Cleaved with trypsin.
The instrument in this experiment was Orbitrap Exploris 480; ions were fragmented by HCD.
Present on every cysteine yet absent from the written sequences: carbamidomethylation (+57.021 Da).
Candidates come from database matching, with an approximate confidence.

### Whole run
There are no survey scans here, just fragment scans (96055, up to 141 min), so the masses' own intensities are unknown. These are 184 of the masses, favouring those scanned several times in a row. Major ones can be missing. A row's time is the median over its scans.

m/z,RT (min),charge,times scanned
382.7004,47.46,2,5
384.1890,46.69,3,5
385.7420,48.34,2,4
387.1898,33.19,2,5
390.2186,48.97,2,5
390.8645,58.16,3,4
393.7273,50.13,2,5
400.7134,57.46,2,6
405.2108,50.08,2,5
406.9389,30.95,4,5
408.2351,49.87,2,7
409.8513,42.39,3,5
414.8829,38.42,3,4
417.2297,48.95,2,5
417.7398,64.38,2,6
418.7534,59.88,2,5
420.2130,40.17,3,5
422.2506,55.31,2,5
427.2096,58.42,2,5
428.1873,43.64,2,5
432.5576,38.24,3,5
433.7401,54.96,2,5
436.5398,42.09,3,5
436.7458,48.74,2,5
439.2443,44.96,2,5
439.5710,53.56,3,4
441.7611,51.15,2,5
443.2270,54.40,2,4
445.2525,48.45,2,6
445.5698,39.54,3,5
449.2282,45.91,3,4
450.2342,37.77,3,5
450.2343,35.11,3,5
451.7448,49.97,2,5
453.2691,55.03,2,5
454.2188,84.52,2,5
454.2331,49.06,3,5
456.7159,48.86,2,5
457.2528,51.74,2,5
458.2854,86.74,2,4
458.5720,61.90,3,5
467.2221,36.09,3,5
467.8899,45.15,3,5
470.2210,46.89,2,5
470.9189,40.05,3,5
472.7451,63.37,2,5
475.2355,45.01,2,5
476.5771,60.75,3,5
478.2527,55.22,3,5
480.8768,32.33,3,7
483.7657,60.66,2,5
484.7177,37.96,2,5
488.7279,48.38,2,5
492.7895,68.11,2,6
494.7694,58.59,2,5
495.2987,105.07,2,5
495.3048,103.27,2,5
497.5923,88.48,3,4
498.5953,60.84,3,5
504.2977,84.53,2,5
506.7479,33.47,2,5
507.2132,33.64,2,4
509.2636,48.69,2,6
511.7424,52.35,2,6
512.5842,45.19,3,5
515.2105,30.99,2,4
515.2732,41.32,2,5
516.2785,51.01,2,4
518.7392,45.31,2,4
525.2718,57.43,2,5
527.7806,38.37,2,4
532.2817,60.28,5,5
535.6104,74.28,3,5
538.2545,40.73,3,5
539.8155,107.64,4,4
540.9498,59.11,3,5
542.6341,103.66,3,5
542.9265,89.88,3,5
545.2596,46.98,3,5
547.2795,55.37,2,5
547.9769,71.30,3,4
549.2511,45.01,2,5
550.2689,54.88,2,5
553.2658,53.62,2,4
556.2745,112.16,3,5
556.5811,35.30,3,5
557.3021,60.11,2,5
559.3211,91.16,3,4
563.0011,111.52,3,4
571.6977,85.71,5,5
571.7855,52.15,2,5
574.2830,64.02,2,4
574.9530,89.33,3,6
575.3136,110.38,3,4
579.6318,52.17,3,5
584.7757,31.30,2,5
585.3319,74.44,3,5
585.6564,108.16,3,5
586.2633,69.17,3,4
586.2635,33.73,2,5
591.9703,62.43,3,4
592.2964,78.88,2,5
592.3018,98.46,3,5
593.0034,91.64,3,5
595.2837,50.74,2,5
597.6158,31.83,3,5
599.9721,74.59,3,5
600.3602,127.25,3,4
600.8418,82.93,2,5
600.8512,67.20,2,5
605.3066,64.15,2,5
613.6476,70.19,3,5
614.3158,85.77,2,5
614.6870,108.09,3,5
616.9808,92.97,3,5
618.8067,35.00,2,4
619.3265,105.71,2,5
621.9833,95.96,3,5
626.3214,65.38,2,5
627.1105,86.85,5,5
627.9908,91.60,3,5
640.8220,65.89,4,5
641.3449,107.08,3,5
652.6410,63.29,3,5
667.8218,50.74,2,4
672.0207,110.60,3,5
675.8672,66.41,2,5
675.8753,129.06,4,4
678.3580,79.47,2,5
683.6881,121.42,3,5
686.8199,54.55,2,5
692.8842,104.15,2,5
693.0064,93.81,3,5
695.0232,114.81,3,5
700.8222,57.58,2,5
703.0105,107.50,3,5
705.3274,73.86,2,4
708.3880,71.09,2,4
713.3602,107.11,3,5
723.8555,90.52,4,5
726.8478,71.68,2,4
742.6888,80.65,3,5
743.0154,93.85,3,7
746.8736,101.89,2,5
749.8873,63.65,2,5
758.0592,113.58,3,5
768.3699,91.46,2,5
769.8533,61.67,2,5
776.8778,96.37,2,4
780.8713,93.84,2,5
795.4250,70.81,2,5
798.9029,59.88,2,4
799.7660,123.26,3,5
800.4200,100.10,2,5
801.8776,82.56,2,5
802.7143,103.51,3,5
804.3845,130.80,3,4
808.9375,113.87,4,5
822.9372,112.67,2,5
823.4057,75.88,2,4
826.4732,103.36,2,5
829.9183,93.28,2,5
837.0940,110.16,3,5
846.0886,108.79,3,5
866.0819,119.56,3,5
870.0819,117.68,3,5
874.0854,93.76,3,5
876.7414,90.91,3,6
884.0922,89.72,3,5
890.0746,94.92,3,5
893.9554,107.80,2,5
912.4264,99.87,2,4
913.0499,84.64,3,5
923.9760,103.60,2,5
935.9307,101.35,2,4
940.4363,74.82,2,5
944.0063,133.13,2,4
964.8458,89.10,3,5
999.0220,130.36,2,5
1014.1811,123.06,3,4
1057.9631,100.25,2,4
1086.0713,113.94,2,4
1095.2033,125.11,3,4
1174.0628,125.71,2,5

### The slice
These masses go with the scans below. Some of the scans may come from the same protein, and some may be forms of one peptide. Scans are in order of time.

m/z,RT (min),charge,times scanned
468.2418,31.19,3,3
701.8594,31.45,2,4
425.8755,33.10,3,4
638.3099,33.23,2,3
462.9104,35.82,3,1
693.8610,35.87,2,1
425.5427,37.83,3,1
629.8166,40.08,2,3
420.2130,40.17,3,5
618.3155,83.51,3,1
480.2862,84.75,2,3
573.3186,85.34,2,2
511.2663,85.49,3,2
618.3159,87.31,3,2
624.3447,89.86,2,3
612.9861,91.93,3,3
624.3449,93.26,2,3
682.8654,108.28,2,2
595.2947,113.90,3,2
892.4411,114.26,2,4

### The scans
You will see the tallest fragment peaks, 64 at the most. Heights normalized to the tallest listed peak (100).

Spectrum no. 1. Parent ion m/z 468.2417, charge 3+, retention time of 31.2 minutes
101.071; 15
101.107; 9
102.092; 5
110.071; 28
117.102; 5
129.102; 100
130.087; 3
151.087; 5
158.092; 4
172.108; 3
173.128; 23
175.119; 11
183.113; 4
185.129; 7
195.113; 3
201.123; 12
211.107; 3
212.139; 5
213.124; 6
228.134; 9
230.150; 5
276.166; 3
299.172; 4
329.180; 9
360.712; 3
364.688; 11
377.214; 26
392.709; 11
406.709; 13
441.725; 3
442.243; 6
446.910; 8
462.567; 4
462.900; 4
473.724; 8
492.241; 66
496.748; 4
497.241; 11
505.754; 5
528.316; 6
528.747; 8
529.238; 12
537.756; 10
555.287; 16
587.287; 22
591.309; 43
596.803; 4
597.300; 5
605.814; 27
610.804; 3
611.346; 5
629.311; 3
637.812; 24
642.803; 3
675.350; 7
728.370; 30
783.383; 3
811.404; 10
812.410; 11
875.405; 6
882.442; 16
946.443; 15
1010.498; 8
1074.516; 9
Candidates: {"KTVQAM(+15.99)HVDTTR": 0.99}
Source protein: Capsule polysaccharide export protein (pssN, Q1MD26, Rhizobium johnstonii)
Annotation: 101.071 (immonium Q), 101.107 (a1), 110.071 (immonium H), 158.092 (y1-NH3), 173.128 (TV-CO internal), 175.119 (y1), 183.113 (TV-H2O internal), 201.123 (TV internal), 212.139 (b2-H2O), 213.124 (b2-NH3), 228.134 (VQ internal), 230.150 (b2), 276.166 (y2), 299.172 (VQA internal), 329.180 (TVQ internal), 364.688 (y6 2+), 377.214 (y3), 406.709 (b7 2+), 441.725 (y8-CH4SO 2+), 446.910 (precursor-CH4SO 3+), 462.567 (precursor-NH3 3+), 462.900 (precursor-NH3 3+ iso1), 473.724 (y8 2+), 492.241 (y4), 505.754 (y9-CH4SO 2+), 528.316 (b5), 528.747 (y9-H2O 2+), 529.238 (y9-NH3 2+), 537.756 (y9 2+), 555.287 (y10-CH4SO 2+), 587.287 (y10 2+), 591.309 (y5), 605.814 (y11-CH4SO 2+), 637.812 (y11 2+), 675.350 (b6), 728.370 (y6), 811.404 (y7-CH4SO), 812.410 (b7), 875.405 (y7), 882.442 (y8-CH4SO), 946.443 (y8), 1010.498 (y9-CH4SO)

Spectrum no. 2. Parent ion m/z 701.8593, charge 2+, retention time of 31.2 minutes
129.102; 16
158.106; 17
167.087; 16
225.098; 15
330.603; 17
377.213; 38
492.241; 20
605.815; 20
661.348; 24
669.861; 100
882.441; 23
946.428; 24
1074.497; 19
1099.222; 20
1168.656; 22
The same neutral mass as scan 1, at another charge and at about the same time. Recurring here: scan 1's y3, y4 and y8.
Candidates: {"KTVQAM(+15.99)HVDTTR": 0.90}
Source protein: Capsule polysaccharide export protein (pssN, Q1MD26, Rhizobium johnstonii)
Annotation: 377.213 (y3), 492.241 (y4), 669.861 (precursor-CH4SO 2+), 882.441 (y8-CH4SO), 946.428 (y8), 1074.497 (y9)

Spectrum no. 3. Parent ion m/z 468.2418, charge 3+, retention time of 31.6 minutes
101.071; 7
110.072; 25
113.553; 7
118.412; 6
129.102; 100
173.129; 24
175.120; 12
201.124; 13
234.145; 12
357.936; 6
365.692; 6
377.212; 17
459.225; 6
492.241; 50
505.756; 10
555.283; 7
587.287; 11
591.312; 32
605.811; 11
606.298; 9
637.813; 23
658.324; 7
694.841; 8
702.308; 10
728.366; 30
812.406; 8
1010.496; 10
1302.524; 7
The same precursor as scan 1 and at about the same time. Recurring here: that scan's b7, y1, y3, y4, y5, y6, y10 2+ and y11 2+.
Candidates: {"KTVQAM(+15.99)HVDTTR": 0.99}
Source protein: Capsule polysaccharide export protein (pssN, Q1MD26, Rhizobium johnstonii)
Annotation: 101.071 (immonium Q), 110.072 (immonium H), 173.129 (TV-CO internal), 175.120 (y1), 201.124 (TV internal), 377.212 (y3), 492.241 (y4), 555.283 (b10-H2O 2+), 587.287 (y10 2+), 591.312 (y5), 605.811 (y11-CH4SO 2+), 606.298 (b11-NH3 2+), 637.813 (y11 2+), 658.324 (b6-NH3), 728.366 (y6), 812.406 (b7), 1010.496 (y9-CH4SO)

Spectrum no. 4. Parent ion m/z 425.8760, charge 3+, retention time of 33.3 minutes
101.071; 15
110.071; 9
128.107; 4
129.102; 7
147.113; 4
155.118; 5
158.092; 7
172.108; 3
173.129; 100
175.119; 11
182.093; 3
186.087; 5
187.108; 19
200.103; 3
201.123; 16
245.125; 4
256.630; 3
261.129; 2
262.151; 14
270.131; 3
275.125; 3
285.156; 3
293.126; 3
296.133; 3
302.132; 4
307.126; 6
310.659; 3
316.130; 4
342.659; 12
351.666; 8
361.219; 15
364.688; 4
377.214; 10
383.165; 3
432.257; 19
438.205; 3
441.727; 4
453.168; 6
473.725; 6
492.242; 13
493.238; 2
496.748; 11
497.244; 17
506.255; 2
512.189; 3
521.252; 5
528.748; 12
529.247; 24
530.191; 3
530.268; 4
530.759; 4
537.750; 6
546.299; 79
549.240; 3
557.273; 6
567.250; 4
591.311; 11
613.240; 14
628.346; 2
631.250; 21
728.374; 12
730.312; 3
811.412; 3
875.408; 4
Candidates: {"TVQAM(+15.99)HVDTTR picked at isotope +1": 0.98}
Source protein: Capsule polysaccharide export protein (pssN, Q1MD26, Rhizobium johnstonii)
Annotation: 101.071 (immonium Q), 110.071 (immonium H), 158.092 (y1-NH3), 172.108 (QA-CO internal), 173.129 (a2), 175.119 (y1), 200.103 (QA internal), 201.123 (b2), 342.659 (b6 2+), 364.688 (y6 2+), 377.214 (y3), 438.205 (y7 2+), 441.727 (y8-CH4SO 2+), 473.725 (y8 2+), 492.242 (y4), 528.748 (y9-H2O 2+), 529.247 (b5-H2O), 537.750 (y9 2+), 591.311 (y5), 728.374 (y6), 811.412 (y7-CH4SO), 875.408 (y7)
Probable co-eluting peptide: TGHSM(+15.99)TVNAVSR (3+), giving 262.151 (y2), 361.219 (y3), 383.165 (b4), 432.257 (y4), 546.299 (y5), 631.250 (b6)

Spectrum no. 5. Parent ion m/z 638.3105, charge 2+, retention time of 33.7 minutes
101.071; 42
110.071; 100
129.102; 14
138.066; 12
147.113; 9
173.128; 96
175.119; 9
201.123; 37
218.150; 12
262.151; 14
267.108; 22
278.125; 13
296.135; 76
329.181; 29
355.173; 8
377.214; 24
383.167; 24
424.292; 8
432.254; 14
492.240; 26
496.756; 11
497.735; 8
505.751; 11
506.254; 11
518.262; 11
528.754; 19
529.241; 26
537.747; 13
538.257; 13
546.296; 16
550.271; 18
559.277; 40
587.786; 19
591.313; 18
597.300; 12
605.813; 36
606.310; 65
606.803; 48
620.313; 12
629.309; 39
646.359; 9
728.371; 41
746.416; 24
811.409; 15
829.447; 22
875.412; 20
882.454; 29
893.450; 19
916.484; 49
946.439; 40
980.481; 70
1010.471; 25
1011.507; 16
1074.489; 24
Candidates: {"TVQAM(+15.99)HVDTTR picked at isotope +1": 0.99}
Source protein: Capsule polysaccharide export protein (pssN, Q1MD26, Rhizobium johnstonii)
Annotation: 101.071 (immonium Q), 110.071 (immonium H), 173.128 (a2), 175.119 (y1), 201.123 (b2), 329.181 (b3), 377.214 (y3), 492.240 (y4), 505.751 (y9-CH4SO 2+), 506.254 (y9-CH4SO 2+ iso1), 528.754 (y9-H2O 2+), 529.241 (b5-H2O), 537.747 (y9 2+), 591.313 (y5), 605.813 (precursor-CH4SO 2+), 606.310 (precursor-CH4SO 2+ iso1), 620.313 (b6-CH4SO), 629.309 (precursor-NH3 2+), 728.371 (y6), 811.409 (y7-CH4SO), 875.412 (y7), 946.439 (y8), 1074.489 (y9)
Probable co-eluting peptide: TGHSM(+15.99)TVNAVSR (2+), giving 262.151 (y2), 296.135 (b3), 383.167 (b4), 432.254 (y4), 546.296 (y5), 746.416 (y7), 893.450 (y8), 980.481 (y9)

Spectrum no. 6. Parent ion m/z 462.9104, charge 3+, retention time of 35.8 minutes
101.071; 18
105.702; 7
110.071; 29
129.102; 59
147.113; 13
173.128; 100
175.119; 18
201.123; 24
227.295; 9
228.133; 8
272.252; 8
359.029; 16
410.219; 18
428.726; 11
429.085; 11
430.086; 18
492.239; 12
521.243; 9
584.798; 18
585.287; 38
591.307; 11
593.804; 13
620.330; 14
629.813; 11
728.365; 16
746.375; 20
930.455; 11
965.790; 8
Compared with scan 1, this peptide measures about 15.99 Da lighter. The peaks in common include scan 1's y1, y4, y5 and y6. Shifted by that mass, divided by the ion's charge: that scan's y8 to 930.455, y11 2+ to 629.813.
Candidates: {"KTVQAMHVDTTR": 0.99}
Source protein: Capsule polysaccharide export protein (pssN, Q1MD26, Rhizobium johnstonii)
Annotation: 101.071 (immonium Q), 110.071 (immonium H), 175.119 (y1), 492.239 (y4), 521.243 (y9-NH3 2+), 591.307 (y5), 629.813 (y11 2+), 728.365 (y6), 930.455 (y8)

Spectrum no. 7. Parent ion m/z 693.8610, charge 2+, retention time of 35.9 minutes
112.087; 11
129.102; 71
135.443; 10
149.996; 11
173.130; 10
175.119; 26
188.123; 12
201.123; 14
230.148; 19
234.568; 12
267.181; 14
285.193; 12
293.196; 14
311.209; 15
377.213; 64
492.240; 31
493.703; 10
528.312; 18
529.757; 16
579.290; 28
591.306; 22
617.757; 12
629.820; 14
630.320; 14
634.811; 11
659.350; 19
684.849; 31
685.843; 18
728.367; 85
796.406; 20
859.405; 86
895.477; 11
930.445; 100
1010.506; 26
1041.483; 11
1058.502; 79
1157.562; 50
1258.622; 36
Same neutral mass as scan 6, at another charge and at about the same time. Recurring here: that scan's y1, y4, y5, y6, y8 and y11 2+.
Candidates: {"KTVQAMHVDTTR": 0.99}
Source protein: Capsule polysaccharide export protein (pssN, Q1MD26, Rhizobium johnstonii)
Annotation: 112.087 (immonium R-NH3), 173.130 (TV-CO internal), 175.119 (y1), 201.123 (TV internal), 230.148 (b2), 311.209 (b3-H2O), 377.213 (y3), 492.240 (y4), 528.312 (b5), 529.757 (y9 2+), 579.290 (y10 2+), 591.306 (y5), 629.820 (y11 2+), 630.320 (y11 2+ iso1), 659.350 (b6), 684.849 (precursor-H2O 2+), 728.367 (y6), 796.406 (b7), 859.405 (y7), 895.477 (b8), 930.445 (y8), 1010.506 (b9), 1041.483 (y9-NH3), 1058.502 (y9), 1157.562 (y10), 1258.622 (y11)

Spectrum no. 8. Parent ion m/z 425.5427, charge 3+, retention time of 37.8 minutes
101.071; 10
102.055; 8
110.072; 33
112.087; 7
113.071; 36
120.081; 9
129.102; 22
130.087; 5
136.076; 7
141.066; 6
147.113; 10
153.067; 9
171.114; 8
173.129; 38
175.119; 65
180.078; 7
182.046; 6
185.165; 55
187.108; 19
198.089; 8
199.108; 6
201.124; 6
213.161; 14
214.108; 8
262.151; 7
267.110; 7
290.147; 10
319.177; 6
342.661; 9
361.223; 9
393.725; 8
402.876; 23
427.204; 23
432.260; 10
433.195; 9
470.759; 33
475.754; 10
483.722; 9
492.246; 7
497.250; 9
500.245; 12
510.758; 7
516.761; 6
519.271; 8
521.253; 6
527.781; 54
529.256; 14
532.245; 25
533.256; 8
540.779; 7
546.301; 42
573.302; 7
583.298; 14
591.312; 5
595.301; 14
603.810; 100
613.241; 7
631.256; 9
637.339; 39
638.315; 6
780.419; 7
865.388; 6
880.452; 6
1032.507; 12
Relative to scan 1, the neutral mass is about 128.10 Da lighter. The peaks in common include scan 1's y1, y4 and y5. Moved by the same mass, divided by the ion's charge: that scan's b7 2+ to 342.661 (b6 2+ here).
Candidates: {"TVQAM(+15.99)HVDTTR": 0.90}
Source protein: Capsule polysaccharide export protein (pssN, Q1MD26, Rhizobium johnstonii)
Annotation: 101.071 (immonium Q), 110.072 (immonium H), 112.087 (immonium R-NH3), 173.129 (a2), 175.119 (y1), 201.124 (b2), 342.661 (b6 2+), 492.246 (y4), 573.302 (y5-H2O), 591.312 (y5)

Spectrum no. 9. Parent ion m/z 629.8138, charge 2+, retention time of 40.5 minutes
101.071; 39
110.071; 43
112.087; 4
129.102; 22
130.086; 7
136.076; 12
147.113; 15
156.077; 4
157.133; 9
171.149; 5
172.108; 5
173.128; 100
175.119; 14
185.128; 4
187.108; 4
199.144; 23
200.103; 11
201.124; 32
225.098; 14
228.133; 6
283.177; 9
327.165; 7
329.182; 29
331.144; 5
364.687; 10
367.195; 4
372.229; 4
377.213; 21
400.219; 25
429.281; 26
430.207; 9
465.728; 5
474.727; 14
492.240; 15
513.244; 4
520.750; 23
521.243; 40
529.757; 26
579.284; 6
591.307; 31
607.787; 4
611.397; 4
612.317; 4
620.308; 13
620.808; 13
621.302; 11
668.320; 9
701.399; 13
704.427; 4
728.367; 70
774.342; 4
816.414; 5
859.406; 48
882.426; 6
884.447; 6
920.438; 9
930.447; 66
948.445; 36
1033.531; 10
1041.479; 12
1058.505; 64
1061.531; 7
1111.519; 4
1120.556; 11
Relative to scan 8, this peptide measures about 15.99 Da lighter. Shared peaks include that scan's b2, y1, y4 and y5.
Candidates: {"TVQAMHVDTTR": 0.99}
Source protein: Capsule polysaccharide export protein (pssN, Q1MD26, Rhizobium johnstonii)
Annotation: 101.071 (immonium Q), 110.071 (immonium H), 112.087 (immonium R-NH3), 172.108 (QA-CO internal), 173.128 (a2), 175.119 (y1), 200.103 (QA internal), 201.124 (b2), 228.133 (VQ internal), 329.182 (b3), 331.144 (QAM internal), 364.687 (y6 2+), 377.213 (y3), 400.219 (b4), 430.207 (y7 2+), 465.728 (y8 2+), 492.240 (y4), 513.244 (b5-H2O), 520.750 (y9-H2O 2+), 521.243 (y9-NH3 2+), 529.757 (y9 2+), 579.284 (y10 2+), 591.307 (y5), 620.808 (precursor-H2O 2+), 621.302 (precursor-NH3 2+), 668.320 (b6), 728.367 (y6), 859.406 (y7), 882.426 (b8), 930.447 (y8), 1041.479 (y9-NH3), 1058.505 (y9)

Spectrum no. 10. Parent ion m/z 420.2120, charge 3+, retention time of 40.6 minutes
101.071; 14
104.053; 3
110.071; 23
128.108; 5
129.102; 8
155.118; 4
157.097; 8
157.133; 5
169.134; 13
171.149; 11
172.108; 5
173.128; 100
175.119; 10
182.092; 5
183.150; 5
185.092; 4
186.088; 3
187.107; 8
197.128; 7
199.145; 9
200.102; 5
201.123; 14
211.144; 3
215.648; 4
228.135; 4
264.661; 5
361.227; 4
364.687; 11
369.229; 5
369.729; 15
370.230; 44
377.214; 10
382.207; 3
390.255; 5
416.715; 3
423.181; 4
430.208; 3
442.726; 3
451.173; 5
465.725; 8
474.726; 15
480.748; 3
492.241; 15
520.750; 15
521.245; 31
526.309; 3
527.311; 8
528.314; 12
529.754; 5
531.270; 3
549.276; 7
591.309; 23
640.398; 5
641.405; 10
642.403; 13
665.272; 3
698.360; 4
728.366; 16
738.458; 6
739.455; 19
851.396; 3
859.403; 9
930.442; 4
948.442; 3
The same neutral mass as scan 9, in a different charge state and at about the same time. Recurring here: scan 9's y5, y6, y6 2+, y7, y7 2+, y8, y8 2+ and y9 2+.
Candidates: {"TVQAMHVDTTR": 0.99}
Source protein: Capsule polysaccharide export protein (pssN, Q1MD26, Rhizobium johnstonii)
Annotation: 101.071 (immonium Q), 104.053 (immonium M), 110.071 (immonium H), 172.108 (QA-CO internal), 173.128 (a2), 175.119 (y1), 200.102 (QA internal), 201.123 (b2), 228.135 (VQ internal), 364.687 (y6 2+), 377.214 (y3), 382.207 (b4-H2O), 430.208 (y7 2+), 465.725 (y8 2+), 492.241 (y4), 520.750 (y9-H2O 2+), 521.245 (y9-NH3 2+), 529.754 (y9 2+), 591.309 (y5), 728.366 (y6), 859.403 (y7), 930.442 (y8)

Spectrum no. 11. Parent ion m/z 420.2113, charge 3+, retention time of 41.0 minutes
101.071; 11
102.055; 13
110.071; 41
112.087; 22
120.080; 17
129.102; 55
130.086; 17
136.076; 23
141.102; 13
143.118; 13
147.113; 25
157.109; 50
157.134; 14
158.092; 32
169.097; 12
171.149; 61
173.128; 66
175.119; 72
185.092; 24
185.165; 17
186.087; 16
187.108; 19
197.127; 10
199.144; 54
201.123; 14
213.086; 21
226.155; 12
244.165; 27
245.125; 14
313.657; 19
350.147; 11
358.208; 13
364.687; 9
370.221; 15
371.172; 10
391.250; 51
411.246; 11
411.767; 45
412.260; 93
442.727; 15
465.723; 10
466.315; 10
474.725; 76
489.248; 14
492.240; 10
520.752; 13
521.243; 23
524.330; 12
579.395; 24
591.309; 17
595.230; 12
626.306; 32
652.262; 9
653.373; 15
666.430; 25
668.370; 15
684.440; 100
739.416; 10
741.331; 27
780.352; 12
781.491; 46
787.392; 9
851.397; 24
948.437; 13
The same neutral mass as scan 9, in a different charge state. Shared peaks include that scan's b2, y1, y4, y5, y6 2+ and y8 2+.
Candidates: {"TVQAMHVDTTR": 0.99}
Source protein: Capsule polysaccharide export protein (pssN, Q1MD26, Rhizobium johnstonii)
Annotation: 101.071 (immonium Q), 110.071 (immonium H), 112.087 (immonium R-NH3), 157.109 (y1-H2O), 158.092 (y1-NH3), 173.128 (a2), 175.119 (y1), 201.123 (b2), 364.687 (y6 2+), 465.723 (y8 2+), 492.240 (y4), 520.752 (y9-H2O 2+), 521.243 (y9-NH3 2+), 591.309 (y5)
Probable co-eluting peptide: RPVLLSR (2+), giving 466.315 (b4), 579.395 (b5), 666.430 (b6), 684.440 (y6)

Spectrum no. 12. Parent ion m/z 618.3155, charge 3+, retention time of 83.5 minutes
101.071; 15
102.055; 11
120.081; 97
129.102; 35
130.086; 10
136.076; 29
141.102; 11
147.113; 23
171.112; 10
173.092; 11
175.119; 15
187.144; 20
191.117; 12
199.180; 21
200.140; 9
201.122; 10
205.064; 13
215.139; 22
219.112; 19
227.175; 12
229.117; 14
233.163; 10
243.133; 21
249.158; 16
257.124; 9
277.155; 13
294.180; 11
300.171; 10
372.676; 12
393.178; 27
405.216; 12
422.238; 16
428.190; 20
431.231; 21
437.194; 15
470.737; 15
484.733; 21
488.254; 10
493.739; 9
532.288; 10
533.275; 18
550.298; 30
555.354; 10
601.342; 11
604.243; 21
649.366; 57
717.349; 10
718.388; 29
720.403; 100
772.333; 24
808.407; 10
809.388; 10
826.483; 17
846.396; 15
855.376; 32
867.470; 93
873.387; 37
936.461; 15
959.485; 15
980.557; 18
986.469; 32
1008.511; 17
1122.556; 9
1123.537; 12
Candidates: {"ANM(+15.99)RDPATLFAVQQFK": 0.99}
Source protein: Capsule polysaccharide export protein (pssN, Q1MD26, Rhizobium johnstonii)
Annotation: 101.071 (immonium Q), 120.081 (immonium F), 129.102 (y1-H2O), 130.086 (y1-NH3), 147.113 (y1), 171.112 (AV internal), 173.092 (AT internal), 187.144 (TL-CO internal), 191.117 (FA-CO internal), 215.139 (TL internal), 219.112 (FA internal), 257.124 (QQ internal), 277.155 (y2-NH3), 294.180 (y2), 405.216 (y3-NH3), 422.238 (y3), 428.190 (b8-H2O 2+), 437.194 (b8 2+), 484.733 (b9-H2O 2+), 493.739 (b9 2+), 532.288 (y4-H2O), 533.275 (y4-NH3), 550.298 (y4), 604.243 (b5), 649.366 (y5), 720.403 (y6), 772.333 (b7), 809.388 (b8-CH4SO), 855.376 (b8-H2O), 867.470 (y7), 873.387 (b8), 980.557 (y8), 986.469 (b9)

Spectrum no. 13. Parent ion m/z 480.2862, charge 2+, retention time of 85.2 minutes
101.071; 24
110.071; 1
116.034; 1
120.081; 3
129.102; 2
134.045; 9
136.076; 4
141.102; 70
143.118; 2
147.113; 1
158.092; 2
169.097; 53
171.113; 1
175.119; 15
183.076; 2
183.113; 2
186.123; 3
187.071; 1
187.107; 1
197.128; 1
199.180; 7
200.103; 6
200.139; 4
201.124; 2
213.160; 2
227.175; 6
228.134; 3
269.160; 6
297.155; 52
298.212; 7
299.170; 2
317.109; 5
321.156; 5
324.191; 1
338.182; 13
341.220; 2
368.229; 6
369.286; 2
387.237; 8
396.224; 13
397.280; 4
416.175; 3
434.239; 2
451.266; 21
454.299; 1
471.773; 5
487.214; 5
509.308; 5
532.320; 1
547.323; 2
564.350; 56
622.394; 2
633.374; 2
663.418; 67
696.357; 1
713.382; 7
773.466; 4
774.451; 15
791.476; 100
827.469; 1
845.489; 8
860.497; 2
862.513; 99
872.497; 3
Candidates: {"PAQVLLYR": 0.99}
Source protein: Capsule polysaccharide export protein (pssN, Q1MD26, Rhizobium johnstonii)
Annotation: 101.071 (immonium Q), 136.076 (immonium Y), 141.102 (a2), 158.092 (y1-NH3), 169.097 (b2), 175.119 (y1), 199.180 (LL-CO internal), 200.103 (AQ internal), 200.139 (QV-CO internal), 213.160 (VL internal), 227.175 (LL internal), 228.134 (QV internal), 269.160 (a3), 297.155 (b3), 299.170 (AQV internal), 321.156 (y2-NH3), 338.182 (y2), 341.220 (QVL internal), 368.229 (a4), 396.224 (b4), 434.239 (y3-NH3), 451.266 (y3), 454.299 (QVLL internal), 471.773 (precursor-NH3 2+), 509.308 (b5), 547.323 (y4-NH3), 564.350 (y4), 622.394 (b6), 663.418 (y5), 774.451 (y6-NH3), 791.476 (y6), 845.489 (y7-NH3), 862.513 (y7)

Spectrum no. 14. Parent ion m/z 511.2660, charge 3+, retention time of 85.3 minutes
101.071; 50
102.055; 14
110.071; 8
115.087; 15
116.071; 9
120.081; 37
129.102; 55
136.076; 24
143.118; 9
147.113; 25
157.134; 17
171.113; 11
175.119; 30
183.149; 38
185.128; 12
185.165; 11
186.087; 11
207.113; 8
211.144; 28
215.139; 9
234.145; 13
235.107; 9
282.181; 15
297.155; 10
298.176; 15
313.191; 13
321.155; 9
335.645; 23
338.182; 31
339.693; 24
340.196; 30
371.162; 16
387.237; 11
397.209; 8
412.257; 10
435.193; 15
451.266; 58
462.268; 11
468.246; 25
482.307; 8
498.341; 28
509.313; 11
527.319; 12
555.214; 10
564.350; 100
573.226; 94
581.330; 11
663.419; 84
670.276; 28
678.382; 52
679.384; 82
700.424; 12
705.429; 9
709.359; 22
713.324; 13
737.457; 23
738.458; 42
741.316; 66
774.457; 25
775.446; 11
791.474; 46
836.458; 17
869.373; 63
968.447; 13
Compared with scan 13, the neutral mass is about 572.22 Da heavier. Recurring here: that scan's y1, y2, y3, y4, y5 and y6. Moved by the same mass: that scan's b2 to 741.316 (b7 here), b3 to 869.373 (b8 here), b4 to 968.447 (b9 here).
Candidates: {"DDRADPAQVLLYR": 0.99}
Source protein: Capsule polysaccharide export protein (pssN, Q1MD26, Rhizobium johnstonii)
Annotation: 101.071 (immonium Q), 136.076 (immonium Y), 175.119 (y1), 297.155 (PAQ internal), 321.155 (y2-NH3), 335.645 (b6 2+), 338.182 (y2), 371.162 (b7 2+), 412.257 (AQVL internal), 435.193 (b8 2+), 451.266 (y3), 555.214 (b5-H2O), 564.350 (y4), 573.226 (b5), 663.419 (y5), 670.276 (b6), 713.324 (a7), 741.316 (b7), 774.457 (y6-NH3), 791.474 (y6), 869.373 (b8), 968.447 (b9)
Probable co-eluting peptide: TKPISPLLPIAYSK (3+), giving 147.113 (y1), 234.145 (y2), 397.209 (y3), 468.246 (y4), 527.319 (b5), 581.330 (y5), 678.382 (y6), 737.457 (b7)

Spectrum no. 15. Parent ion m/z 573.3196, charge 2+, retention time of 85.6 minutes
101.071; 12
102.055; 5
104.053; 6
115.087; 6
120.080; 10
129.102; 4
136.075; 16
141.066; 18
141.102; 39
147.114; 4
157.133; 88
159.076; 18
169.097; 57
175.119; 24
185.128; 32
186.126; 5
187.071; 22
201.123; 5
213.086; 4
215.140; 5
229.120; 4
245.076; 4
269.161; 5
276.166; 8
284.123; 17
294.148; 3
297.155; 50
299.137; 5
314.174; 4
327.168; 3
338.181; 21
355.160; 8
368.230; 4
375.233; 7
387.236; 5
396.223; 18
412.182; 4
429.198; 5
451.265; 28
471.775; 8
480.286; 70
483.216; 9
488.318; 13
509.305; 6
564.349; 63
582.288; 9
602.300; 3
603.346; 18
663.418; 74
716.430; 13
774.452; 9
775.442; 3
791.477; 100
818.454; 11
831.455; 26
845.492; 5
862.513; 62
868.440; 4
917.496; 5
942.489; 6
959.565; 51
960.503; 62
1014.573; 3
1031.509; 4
Relative to scan 13, this peptide measures about 186.07 Da heavier. The peaks in common include scan 13's y1, y2, y3, y4, y5, y6 and y7. Moved by the same mass: scan 13's b2 to 355.160 (b4 here), b3 to 483.216 (b5 here), b4 to 582.288 (b6 here).
Candidates: {"ADPAQVLLYR": 0.99}
Source protein: Capsule polysaccharide export protein (pssN, Q1MD26, Rhizobium johnstonii)
Annotation: 101.071 (immonium Q), 136.075 (immonium Y), 141.102 (PA-CO internal), 159.076 (a2), 169.097 (PA internal), 175.119 (y1), 187.071 (b2), 213.086 (DP internal), 284.123 (b3), 297.155 (PAQ internal), 327.168 (a4), 338.181 (y2), 355.160 (b4), 396.223 (PAQV internal), 412.182 (DPAQ internal), 451.265 (y3), 471.775 (y8-NH3 2+), 480.286 (y8 2+), 483.216 (b5), 509.305 (PAQVL internal), 564.349 (y4), 582.288 (b6), 663.418 (y5), 774.452 (y6-NH3), 791.477 (y6), 845.492 (y7-NH3), 862.513 (y7), 959.565 (y8)

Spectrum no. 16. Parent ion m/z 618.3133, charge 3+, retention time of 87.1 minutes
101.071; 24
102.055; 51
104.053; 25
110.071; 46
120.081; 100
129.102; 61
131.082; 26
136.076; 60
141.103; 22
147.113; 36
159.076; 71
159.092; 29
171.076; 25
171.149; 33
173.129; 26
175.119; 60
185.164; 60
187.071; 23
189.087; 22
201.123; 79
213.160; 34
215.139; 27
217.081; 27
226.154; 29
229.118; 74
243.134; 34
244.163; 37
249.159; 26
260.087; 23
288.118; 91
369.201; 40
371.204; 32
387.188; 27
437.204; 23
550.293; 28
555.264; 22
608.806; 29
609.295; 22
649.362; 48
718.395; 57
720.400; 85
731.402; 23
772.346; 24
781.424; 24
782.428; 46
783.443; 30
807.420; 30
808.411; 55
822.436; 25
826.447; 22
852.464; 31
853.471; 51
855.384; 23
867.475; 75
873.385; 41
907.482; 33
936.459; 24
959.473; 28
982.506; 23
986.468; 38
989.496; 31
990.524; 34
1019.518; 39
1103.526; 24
Same precursor as scan 12, but 4 min later. Shared peaks include scan 12's b8, b8 2+, b9, y1, y4, y5, y6 and y7.
Candidates: {"ANM(+15.99)RDPATLFAVQQFK": 0.90}
Source protein: Capsule polysaccharide export protein (pssN, Q1MD26, Rhizobium johnstonii)
Annotation: 101.071 (immonium Q), 104.053 (immonium M), 120.081 (immonium F), 129.102 (y1-H2O), 147.113 (y1), 437.204 (b8 2+), 550.293 (y4), 649.362 (y5), 720.400 (y6), 772.346 (b7), 855.384 (b8-H2O), 867.475 (y7), 873.385 (b8), 986.468 (b9)
Probable co-eluting peptide: TGEVVGDGTSTSTVLAHAILADGHR (4+), giving 159.076 (b2), 175.119 (y1), 288.118 (b3), 369.201 (y3), 387.188 (b4), 555.264 (y5), 781.424 (y7), 852.464 (y8)

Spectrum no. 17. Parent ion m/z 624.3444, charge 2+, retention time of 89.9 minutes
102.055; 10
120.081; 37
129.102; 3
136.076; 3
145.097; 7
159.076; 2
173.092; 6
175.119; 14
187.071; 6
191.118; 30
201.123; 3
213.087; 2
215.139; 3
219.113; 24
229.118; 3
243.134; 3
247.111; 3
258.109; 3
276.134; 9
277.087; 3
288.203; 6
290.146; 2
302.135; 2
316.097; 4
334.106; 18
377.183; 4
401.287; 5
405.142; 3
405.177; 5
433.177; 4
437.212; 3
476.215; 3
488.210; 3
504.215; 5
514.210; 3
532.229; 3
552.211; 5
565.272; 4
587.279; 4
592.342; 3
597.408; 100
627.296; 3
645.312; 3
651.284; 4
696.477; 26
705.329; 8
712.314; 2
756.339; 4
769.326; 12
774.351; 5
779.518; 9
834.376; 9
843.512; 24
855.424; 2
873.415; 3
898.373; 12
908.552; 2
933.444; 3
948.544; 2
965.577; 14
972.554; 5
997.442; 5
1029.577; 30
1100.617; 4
Candidates: {"FAGEM(+15.99)VPVIIR": 0.99}
Source protein: Capsule polysaccharide export protein (pssN, Q1MD26, Rhizobium johnstonii)
Annotation: 102.055 (immonium E), 120.081 (immonium F), 159.076 (GE-CO internal), 175.119 (y1), 187.071 (GE internal), 191.118 (a2), 219.113 (b2), 247.111 (M(+15.99)V internal), 258.109 (AGE internal), 276.134 (b3), 277.087 (EM(+15.99) internal), 288.203 (y2), 316.097 (GEM(+15.99)-H2O internal), 334.106 (GEM(+15.99) internal), 377.183 (a4), 401.287 (y3), 405.142 (AGEM(+15.99) internal), 405.177 (b4), 433.177 (GEM(+15.99)V internal), 552.211 (b5), 587.279 (b6-CH4SO), 592.342 (precursor-CH4SO 2+), 597.408 (y5), 651.284 (b6), 696.477 (y6), 779.518 (y7-CH4SO), 843.512 (y7), 908.552 (y8-CH4SO), 965.577 (y9-CH4SO), 972.554 (y8), 1029.577 (y9), 1100.617 (y10)
Probable co-eluting peptide: TAETELEVVEGM(+15.99)QFDR (3+), giving 173.092 (b2), 290.146 (y2), 302.135 (b3), 437.212 (y3), 532.229 (b5), 565.272 (y4), 645.312 (b6), 712.314 (y5), 769.326 (y6), 774.351 (b7), 873.415 (b8), 898.373 (y7), 997.442 (y8)

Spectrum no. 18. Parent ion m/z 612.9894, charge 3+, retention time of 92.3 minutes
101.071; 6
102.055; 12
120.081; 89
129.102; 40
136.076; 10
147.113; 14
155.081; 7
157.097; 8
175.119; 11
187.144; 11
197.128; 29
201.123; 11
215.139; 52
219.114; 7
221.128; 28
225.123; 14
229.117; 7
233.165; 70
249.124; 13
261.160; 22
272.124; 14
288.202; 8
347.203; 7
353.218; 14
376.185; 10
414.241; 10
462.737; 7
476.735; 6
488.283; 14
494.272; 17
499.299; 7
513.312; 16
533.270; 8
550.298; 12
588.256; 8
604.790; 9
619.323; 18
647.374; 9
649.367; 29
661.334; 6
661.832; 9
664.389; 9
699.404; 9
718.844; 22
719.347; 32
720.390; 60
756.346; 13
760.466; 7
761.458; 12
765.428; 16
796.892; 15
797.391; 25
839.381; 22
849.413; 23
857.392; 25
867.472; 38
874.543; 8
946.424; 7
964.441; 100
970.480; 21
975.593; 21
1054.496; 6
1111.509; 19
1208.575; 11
Relative to scan 16, this peptide measures about 15.97 Da lighter. The peaks in common include scan 16's y1, y4, y5 and y7. Shifted by that mass: that scan's b9 to 970.480.
Candidates: {"ANMRDPATLFAVQQFK": 0.90}
Source protein: Capsule polysaccharide export protein (pssN, Q1MD26, Rhizobium johnstonii)
Annotation: 101.071 (immonium Q), 120.081 (immonium F), 129.102 (y1-H2O), 147.113 (y1), 476.735 (b9-H2O 2+), 533.270 (y4-NH3), 550.298 (y4), 588.256 (b5), 649.367 (y5), 756.346 (b7), 839.381 (b8-H2O), 857.392 (b8), 867.472 (y7), 970.480 (b9)
Probable co-eluting peptide: LFDETMAELR (2+), giving 175.119 (y1), 261.160 (b2), 288.202 (y2), 376.185 (b3), 488.283 (y4), 619.323 (y5), 849.413 (y7), 964.441 (y8), 1111.509 (y9)

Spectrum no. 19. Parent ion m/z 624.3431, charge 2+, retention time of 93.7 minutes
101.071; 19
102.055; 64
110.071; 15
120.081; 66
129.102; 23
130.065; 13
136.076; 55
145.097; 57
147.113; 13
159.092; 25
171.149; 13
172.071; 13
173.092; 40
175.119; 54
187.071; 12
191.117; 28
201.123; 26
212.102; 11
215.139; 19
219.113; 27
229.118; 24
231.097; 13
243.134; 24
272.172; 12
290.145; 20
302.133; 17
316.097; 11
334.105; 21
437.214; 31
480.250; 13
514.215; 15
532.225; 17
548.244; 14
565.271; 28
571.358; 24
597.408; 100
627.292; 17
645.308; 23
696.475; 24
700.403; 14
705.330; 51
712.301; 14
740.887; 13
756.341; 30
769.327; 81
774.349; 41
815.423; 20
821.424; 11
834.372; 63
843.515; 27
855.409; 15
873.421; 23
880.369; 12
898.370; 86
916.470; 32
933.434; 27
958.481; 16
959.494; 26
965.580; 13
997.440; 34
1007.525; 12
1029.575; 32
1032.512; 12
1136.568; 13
The same precursor as scan 17, but 4 min later. The peaks in common include scan 17's b2, y1, y5, y6, y7 and y9.
Candidates: {"FAGEM(+15.99)VPVIIR": 0.99}
Source protein: Capsule polysaccharide export protein (pssN, Q1MD26, Rhizobium johnstonii)
Annotation: 102.055 (immonium E), 120.081 (immonium F), 175.119 (y1), 191.117 (a2), 219.113 (b2), 316.097 (GEM(+15.99)-H2O internal), 334.105 (GEM(+15.99) internal), 597.408 (y5), 696.475 (y6), 843.515 (y7), 965.580 (y9-CH4SO), 1029.575 (y9)
Probable co-eluting peptide: TAETELEVVEGM(+15.99)QFDR (3+), giving 173.092 (b2), 290.145 (y2), 302.133 (b3), 437.214 (y3), 532.225 (b5), 565.271 (y4), 645.308 (b6), 769.327 (y6), 774.349 (b7), 873.421 (b8), 898.370 (y7), 997.440 (y8)

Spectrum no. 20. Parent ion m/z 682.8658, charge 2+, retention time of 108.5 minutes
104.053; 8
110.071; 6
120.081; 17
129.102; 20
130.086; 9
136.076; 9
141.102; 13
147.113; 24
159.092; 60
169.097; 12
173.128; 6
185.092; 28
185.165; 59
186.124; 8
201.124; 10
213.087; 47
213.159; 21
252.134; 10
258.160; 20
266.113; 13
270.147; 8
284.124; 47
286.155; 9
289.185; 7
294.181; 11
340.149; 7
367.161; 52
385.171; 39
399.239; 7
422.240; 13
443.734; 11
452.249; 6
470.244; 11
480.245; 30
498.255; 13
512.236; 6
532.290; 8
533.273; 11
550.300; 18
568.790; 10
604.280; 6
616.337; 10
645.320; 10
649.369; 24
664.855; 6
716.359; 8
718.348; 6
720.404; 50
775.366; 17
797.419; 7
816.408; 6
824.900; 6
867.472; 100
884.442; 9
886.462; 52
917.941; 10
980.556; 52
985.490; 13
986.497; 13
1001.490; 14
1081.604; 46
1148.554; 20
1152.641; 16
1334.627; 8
Relative to scan 18, the neutral mass is about 472.23 Da lighter. The peaks in common include scan 18's y1, y4, y5 and y7. Shifted by that mass: scan 18's b7 to 284.124 (b3 here), b8 to 385.171 (b4 here), b9 to 498.255 (b5 here).
Candidates: {"DPATLFAVQQFK": 0.99}
Source protein: Capsule polysaccharide export protein (pssN, Q1MD26, Rhizobium johnstonii)
Annotation: 120.081 (immonium F), 129.102 (y1-H2O), 130.086 (y1-NH3), 141.102 (PA-CO internal), 147.113 (y1), 169.097 (PA internal), 185.092 (a2), 213.087 (b2), 252.134 (PAT-H2O internal), 266.113 (b3-H2O), 270.147 (PAT internal), 284.124 (b3), 294.181 (y2), 367.161 (b4-H2O), 385.171 (b4), 422.240 (y3), 480.245 (b5-H2O), 498.255 (b5), 532.290 (y4-H2O), 533.273 (y4-NH3), 550.300 (y4), 645.320 (b6), 649.369 (y5), 716.359 (b7), 720.404 (y6), 797.419 (b8-H2O), 867.472 (y7), 980.556 (y8), 1081.604 (y9), 1152.641 (y10)
Probable co-eluting peptide: VIWVNTWFDPGKEADAAK (3+), giving 213.159 (b2), 289.185 (y3), 399.239 (b3), 886.462 (y9), 1001.490 (y10), 1148.554 (y11)

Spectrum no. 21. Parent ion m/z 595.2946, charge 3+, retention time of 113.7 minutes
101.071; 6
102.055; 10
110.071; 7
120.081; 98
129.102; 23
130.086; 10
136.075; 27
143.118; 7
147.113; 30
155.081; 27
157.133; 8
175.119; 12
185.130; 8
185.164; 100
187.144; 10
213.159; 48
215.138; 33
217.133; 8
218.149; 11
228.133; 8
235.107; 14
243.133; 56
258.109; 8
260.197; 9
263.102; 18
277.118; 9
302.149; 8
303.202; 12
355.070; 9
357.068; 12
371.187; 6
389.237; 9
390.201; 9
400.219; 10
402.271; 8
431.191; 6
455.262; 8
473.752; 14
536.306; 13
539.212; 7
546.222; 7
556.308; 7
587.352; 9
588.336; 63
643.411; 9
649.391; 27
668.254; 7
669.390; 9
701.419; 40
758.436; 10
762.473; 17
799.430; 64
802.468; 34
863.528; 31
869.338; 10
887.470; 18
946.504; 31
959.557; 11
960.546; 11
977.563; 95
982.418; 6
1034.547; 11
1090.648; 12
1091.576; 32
Candidates: {"FDFEESNLTLGEAIAK": 0.99}
Source protein: Capsule polysaccharide export protein (pssN, Q1MD26, Rhizobium johnstonii)
Annotation: 102.055 (immonium E), 120.081 (immonium F), 129.102 (y1-H2O), 130.086 (y1-NH3), 147.113 (y1), 218.149 (y2), 235.107 (a2), 258.109 (GEA internal), 263.102 (b2), 402.271 (y4), 539.212 (b4), 588.336 (y6), 668.254 (b5), 701.419 (y7), 802.468 (y8), 869.338 (b7), 982.418 (b8)
Probable co-eluting peptide: VLNTLLFELK (2+), giving 213.159 (b2), 260.197 (y2), 389.237 (y3), 536.306 (y4), 649.391 (y5), 762.473 (y6), 863.528 (y7), 977.563 (y8), 1090.648 (y9)

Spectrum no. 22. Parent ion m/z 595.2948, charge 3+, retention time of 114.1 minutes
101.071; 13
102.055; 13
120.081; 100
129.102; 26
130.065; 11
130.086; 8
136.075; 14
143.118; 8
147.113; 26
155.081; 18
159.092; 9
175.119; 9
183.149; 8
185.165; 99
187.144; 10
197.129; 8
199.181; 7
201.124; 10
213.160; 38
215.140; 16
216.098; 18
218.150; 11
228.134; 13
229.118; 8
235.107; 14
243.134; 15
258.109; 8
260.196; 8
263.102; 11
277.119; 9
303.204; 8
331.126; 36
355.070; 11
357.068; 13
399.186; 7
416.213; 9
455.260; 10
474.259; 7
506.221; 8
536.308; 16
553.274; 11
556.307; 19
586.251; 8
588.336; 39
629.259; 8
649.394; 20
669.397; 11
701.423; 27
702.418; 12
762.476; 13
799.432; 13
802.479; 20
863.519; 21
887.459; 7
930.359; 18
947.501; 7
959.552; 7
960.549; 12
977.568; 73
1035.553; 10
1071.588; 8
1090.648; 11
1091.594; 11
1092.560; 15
Same precursor as scan 21 and at about the same time. Shared peaks include scan 21's b2, y1, y2, y6, y7 and y8.
Candidates: {"FDFEESNLTLGEAIAK": 0.90}
Source protein: Capsule polysaccharide export protein (pssN, Q1MD26, Rhizobium johnstonii)
Annotation: 102.055 (immonium E), 120.081 (immonium F), 129.102 (y1-H2O), 130.086 (y1-NH3), 147.113 (y1), 201.124 (y2-NH3), 218.150 (y2), 235.107 (a2), 258.109 (GEA internal), 263.102 (b2), 331.126 (ESN internal), 416.213 (SNLT internal), 588.336 (y6), 701.423 (y7), 802.479 (y8)
Probable co-eluting peptide: VLNTLLFELK (2+), giving 213.160 (b2), 260.196 (y2), 536.308 (y4), 649.394 (y5), 762.476 (y6), 863.519 (y7), 977.568 (y8), 1090.648 (y9)

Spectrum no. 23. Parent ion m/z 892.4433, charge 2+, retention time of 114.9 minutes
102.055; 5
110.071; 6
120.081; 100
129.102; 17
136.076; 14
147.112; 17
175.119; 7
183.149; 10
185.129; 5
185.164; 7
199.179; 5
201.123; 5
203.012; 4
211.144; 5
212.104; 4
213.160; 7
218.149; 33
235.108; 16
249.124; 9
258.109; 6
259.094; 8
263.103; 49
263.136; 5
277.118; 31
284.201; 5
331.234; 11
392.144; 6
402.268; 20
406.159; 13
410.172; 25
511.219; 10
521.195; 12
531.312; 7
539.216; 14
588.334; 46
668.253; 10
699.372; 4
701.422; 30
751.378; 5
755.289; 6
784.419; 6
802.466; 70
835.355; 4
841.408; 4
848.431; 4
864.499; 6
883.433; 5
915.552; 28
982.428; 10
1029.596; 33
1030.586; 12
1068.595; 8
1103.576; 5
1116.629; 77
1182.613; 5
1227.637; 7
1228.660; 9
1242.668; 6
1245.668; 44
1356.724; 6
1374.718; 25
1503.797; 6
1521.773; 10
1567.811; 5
The same neutral mass as scan 22, in a different charge state. The peaks in common include that scan's b2, y1, y2, y6, y7 and y8.
Candidates: {"FDFEESNLTLGEAIAK": 0.99}
Source protein: Capsule polysaccharide export protein (pssN, Q1MD26, Rhizobium johnstonii)
Annotation: 102.055 (immonium E), 120.081 (immonium F), 129.102 (y1-H2O), 147.112 (y1), 185.129 (AI internal), 201.123 (y2-NH3), 218.149 (y2), 235.108 (a2), 249.124 (FE-CO internal), 258.109 (GEA internal), 259.094 (EE internal), 263.103 (b2), 277.118 (FE internal), 331.234 (y3), 392.144 (DFE internal), 402.268 (y4), 406.159 (FEE internal), 410.172 (b3), 511.219 (a4), 521.195 (b4-H2O), 531.312 (y5), 539.216 (b4), 588.334 (y6), 668.253 (b5), 701.422 (y7), 755.289 (b6), 802.466 (y8), 883.433 (precursor-H2O 2+), 915.552 (y9), 982.428 (b8), 1029.596 (y10), 1116.629 (y11), 1228.660 (y12-NH3), 1245.668 (y12), 1374.718 (y13), 1521.773 (y14)

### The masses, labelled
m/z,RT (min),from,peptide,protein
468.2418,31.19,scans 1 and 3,KTVQAM(+15.99)HVDTTR,pssN
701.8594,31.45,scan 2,KTVQAM(+15.99)HVDTTR,pssN
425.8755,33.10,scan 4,TVQAM(+15.99)HVDTTR picked at isotope +1,pssN
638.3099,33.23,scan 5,TVQAM(+15.99)HVDTTR picked at isotope +1,pssN
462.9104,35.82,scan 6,KTVQAMHVDTTR,pssN
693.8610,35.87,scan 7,KTVQAMHVDTTR,pssN
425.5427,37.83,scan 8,TVQAM(+15.99)HVDTTR,pssN
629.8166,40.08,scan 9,TVQAMHVDTTR,pssN
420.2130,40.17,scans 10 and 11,TVQAMHVDTTR,pssN
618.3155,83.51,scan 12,ANM(+15.99)RDPATLFAVQQFK,pssN
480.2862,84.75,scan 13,PAQVLLYR,pssN
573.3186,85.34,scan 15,ADPAQVLLYR,pssN
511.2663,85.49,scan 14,DDRADPAQVLLYR,pssN
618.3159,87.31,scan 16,ANM(+15.99)RDPATLFAVQQFK,pssN
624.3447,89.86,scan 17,FAGEM(+15.99)VPVIIR,pssN
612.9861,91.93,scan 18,ANMRDPATLFAVQQFK,pssN
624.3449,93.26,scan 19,FAGEM(+15.99)VPVIIR,pssN
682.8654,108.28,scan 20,DPATLFAVQQFK,pssN
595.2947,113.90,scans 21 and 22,FDFEESNLTLGEAIAK,pssN
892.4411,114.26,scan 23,FDFEESNLTLGEAIAK,pssN

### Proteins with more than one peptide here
- Scans 1, 2, 3, 4, 5, 6, 7, 8, 9, 10, 11, 12, 13, 14, 15, 16, 17, 18, 19, 20, 21, 22 and 23: 9 peptides of Capsule polysaccharide export protein (pssN, Q1MD26, Rhizobium johnstonii). These scans cover residues 296-311, 317-329 and 334-372 of its 422 residues.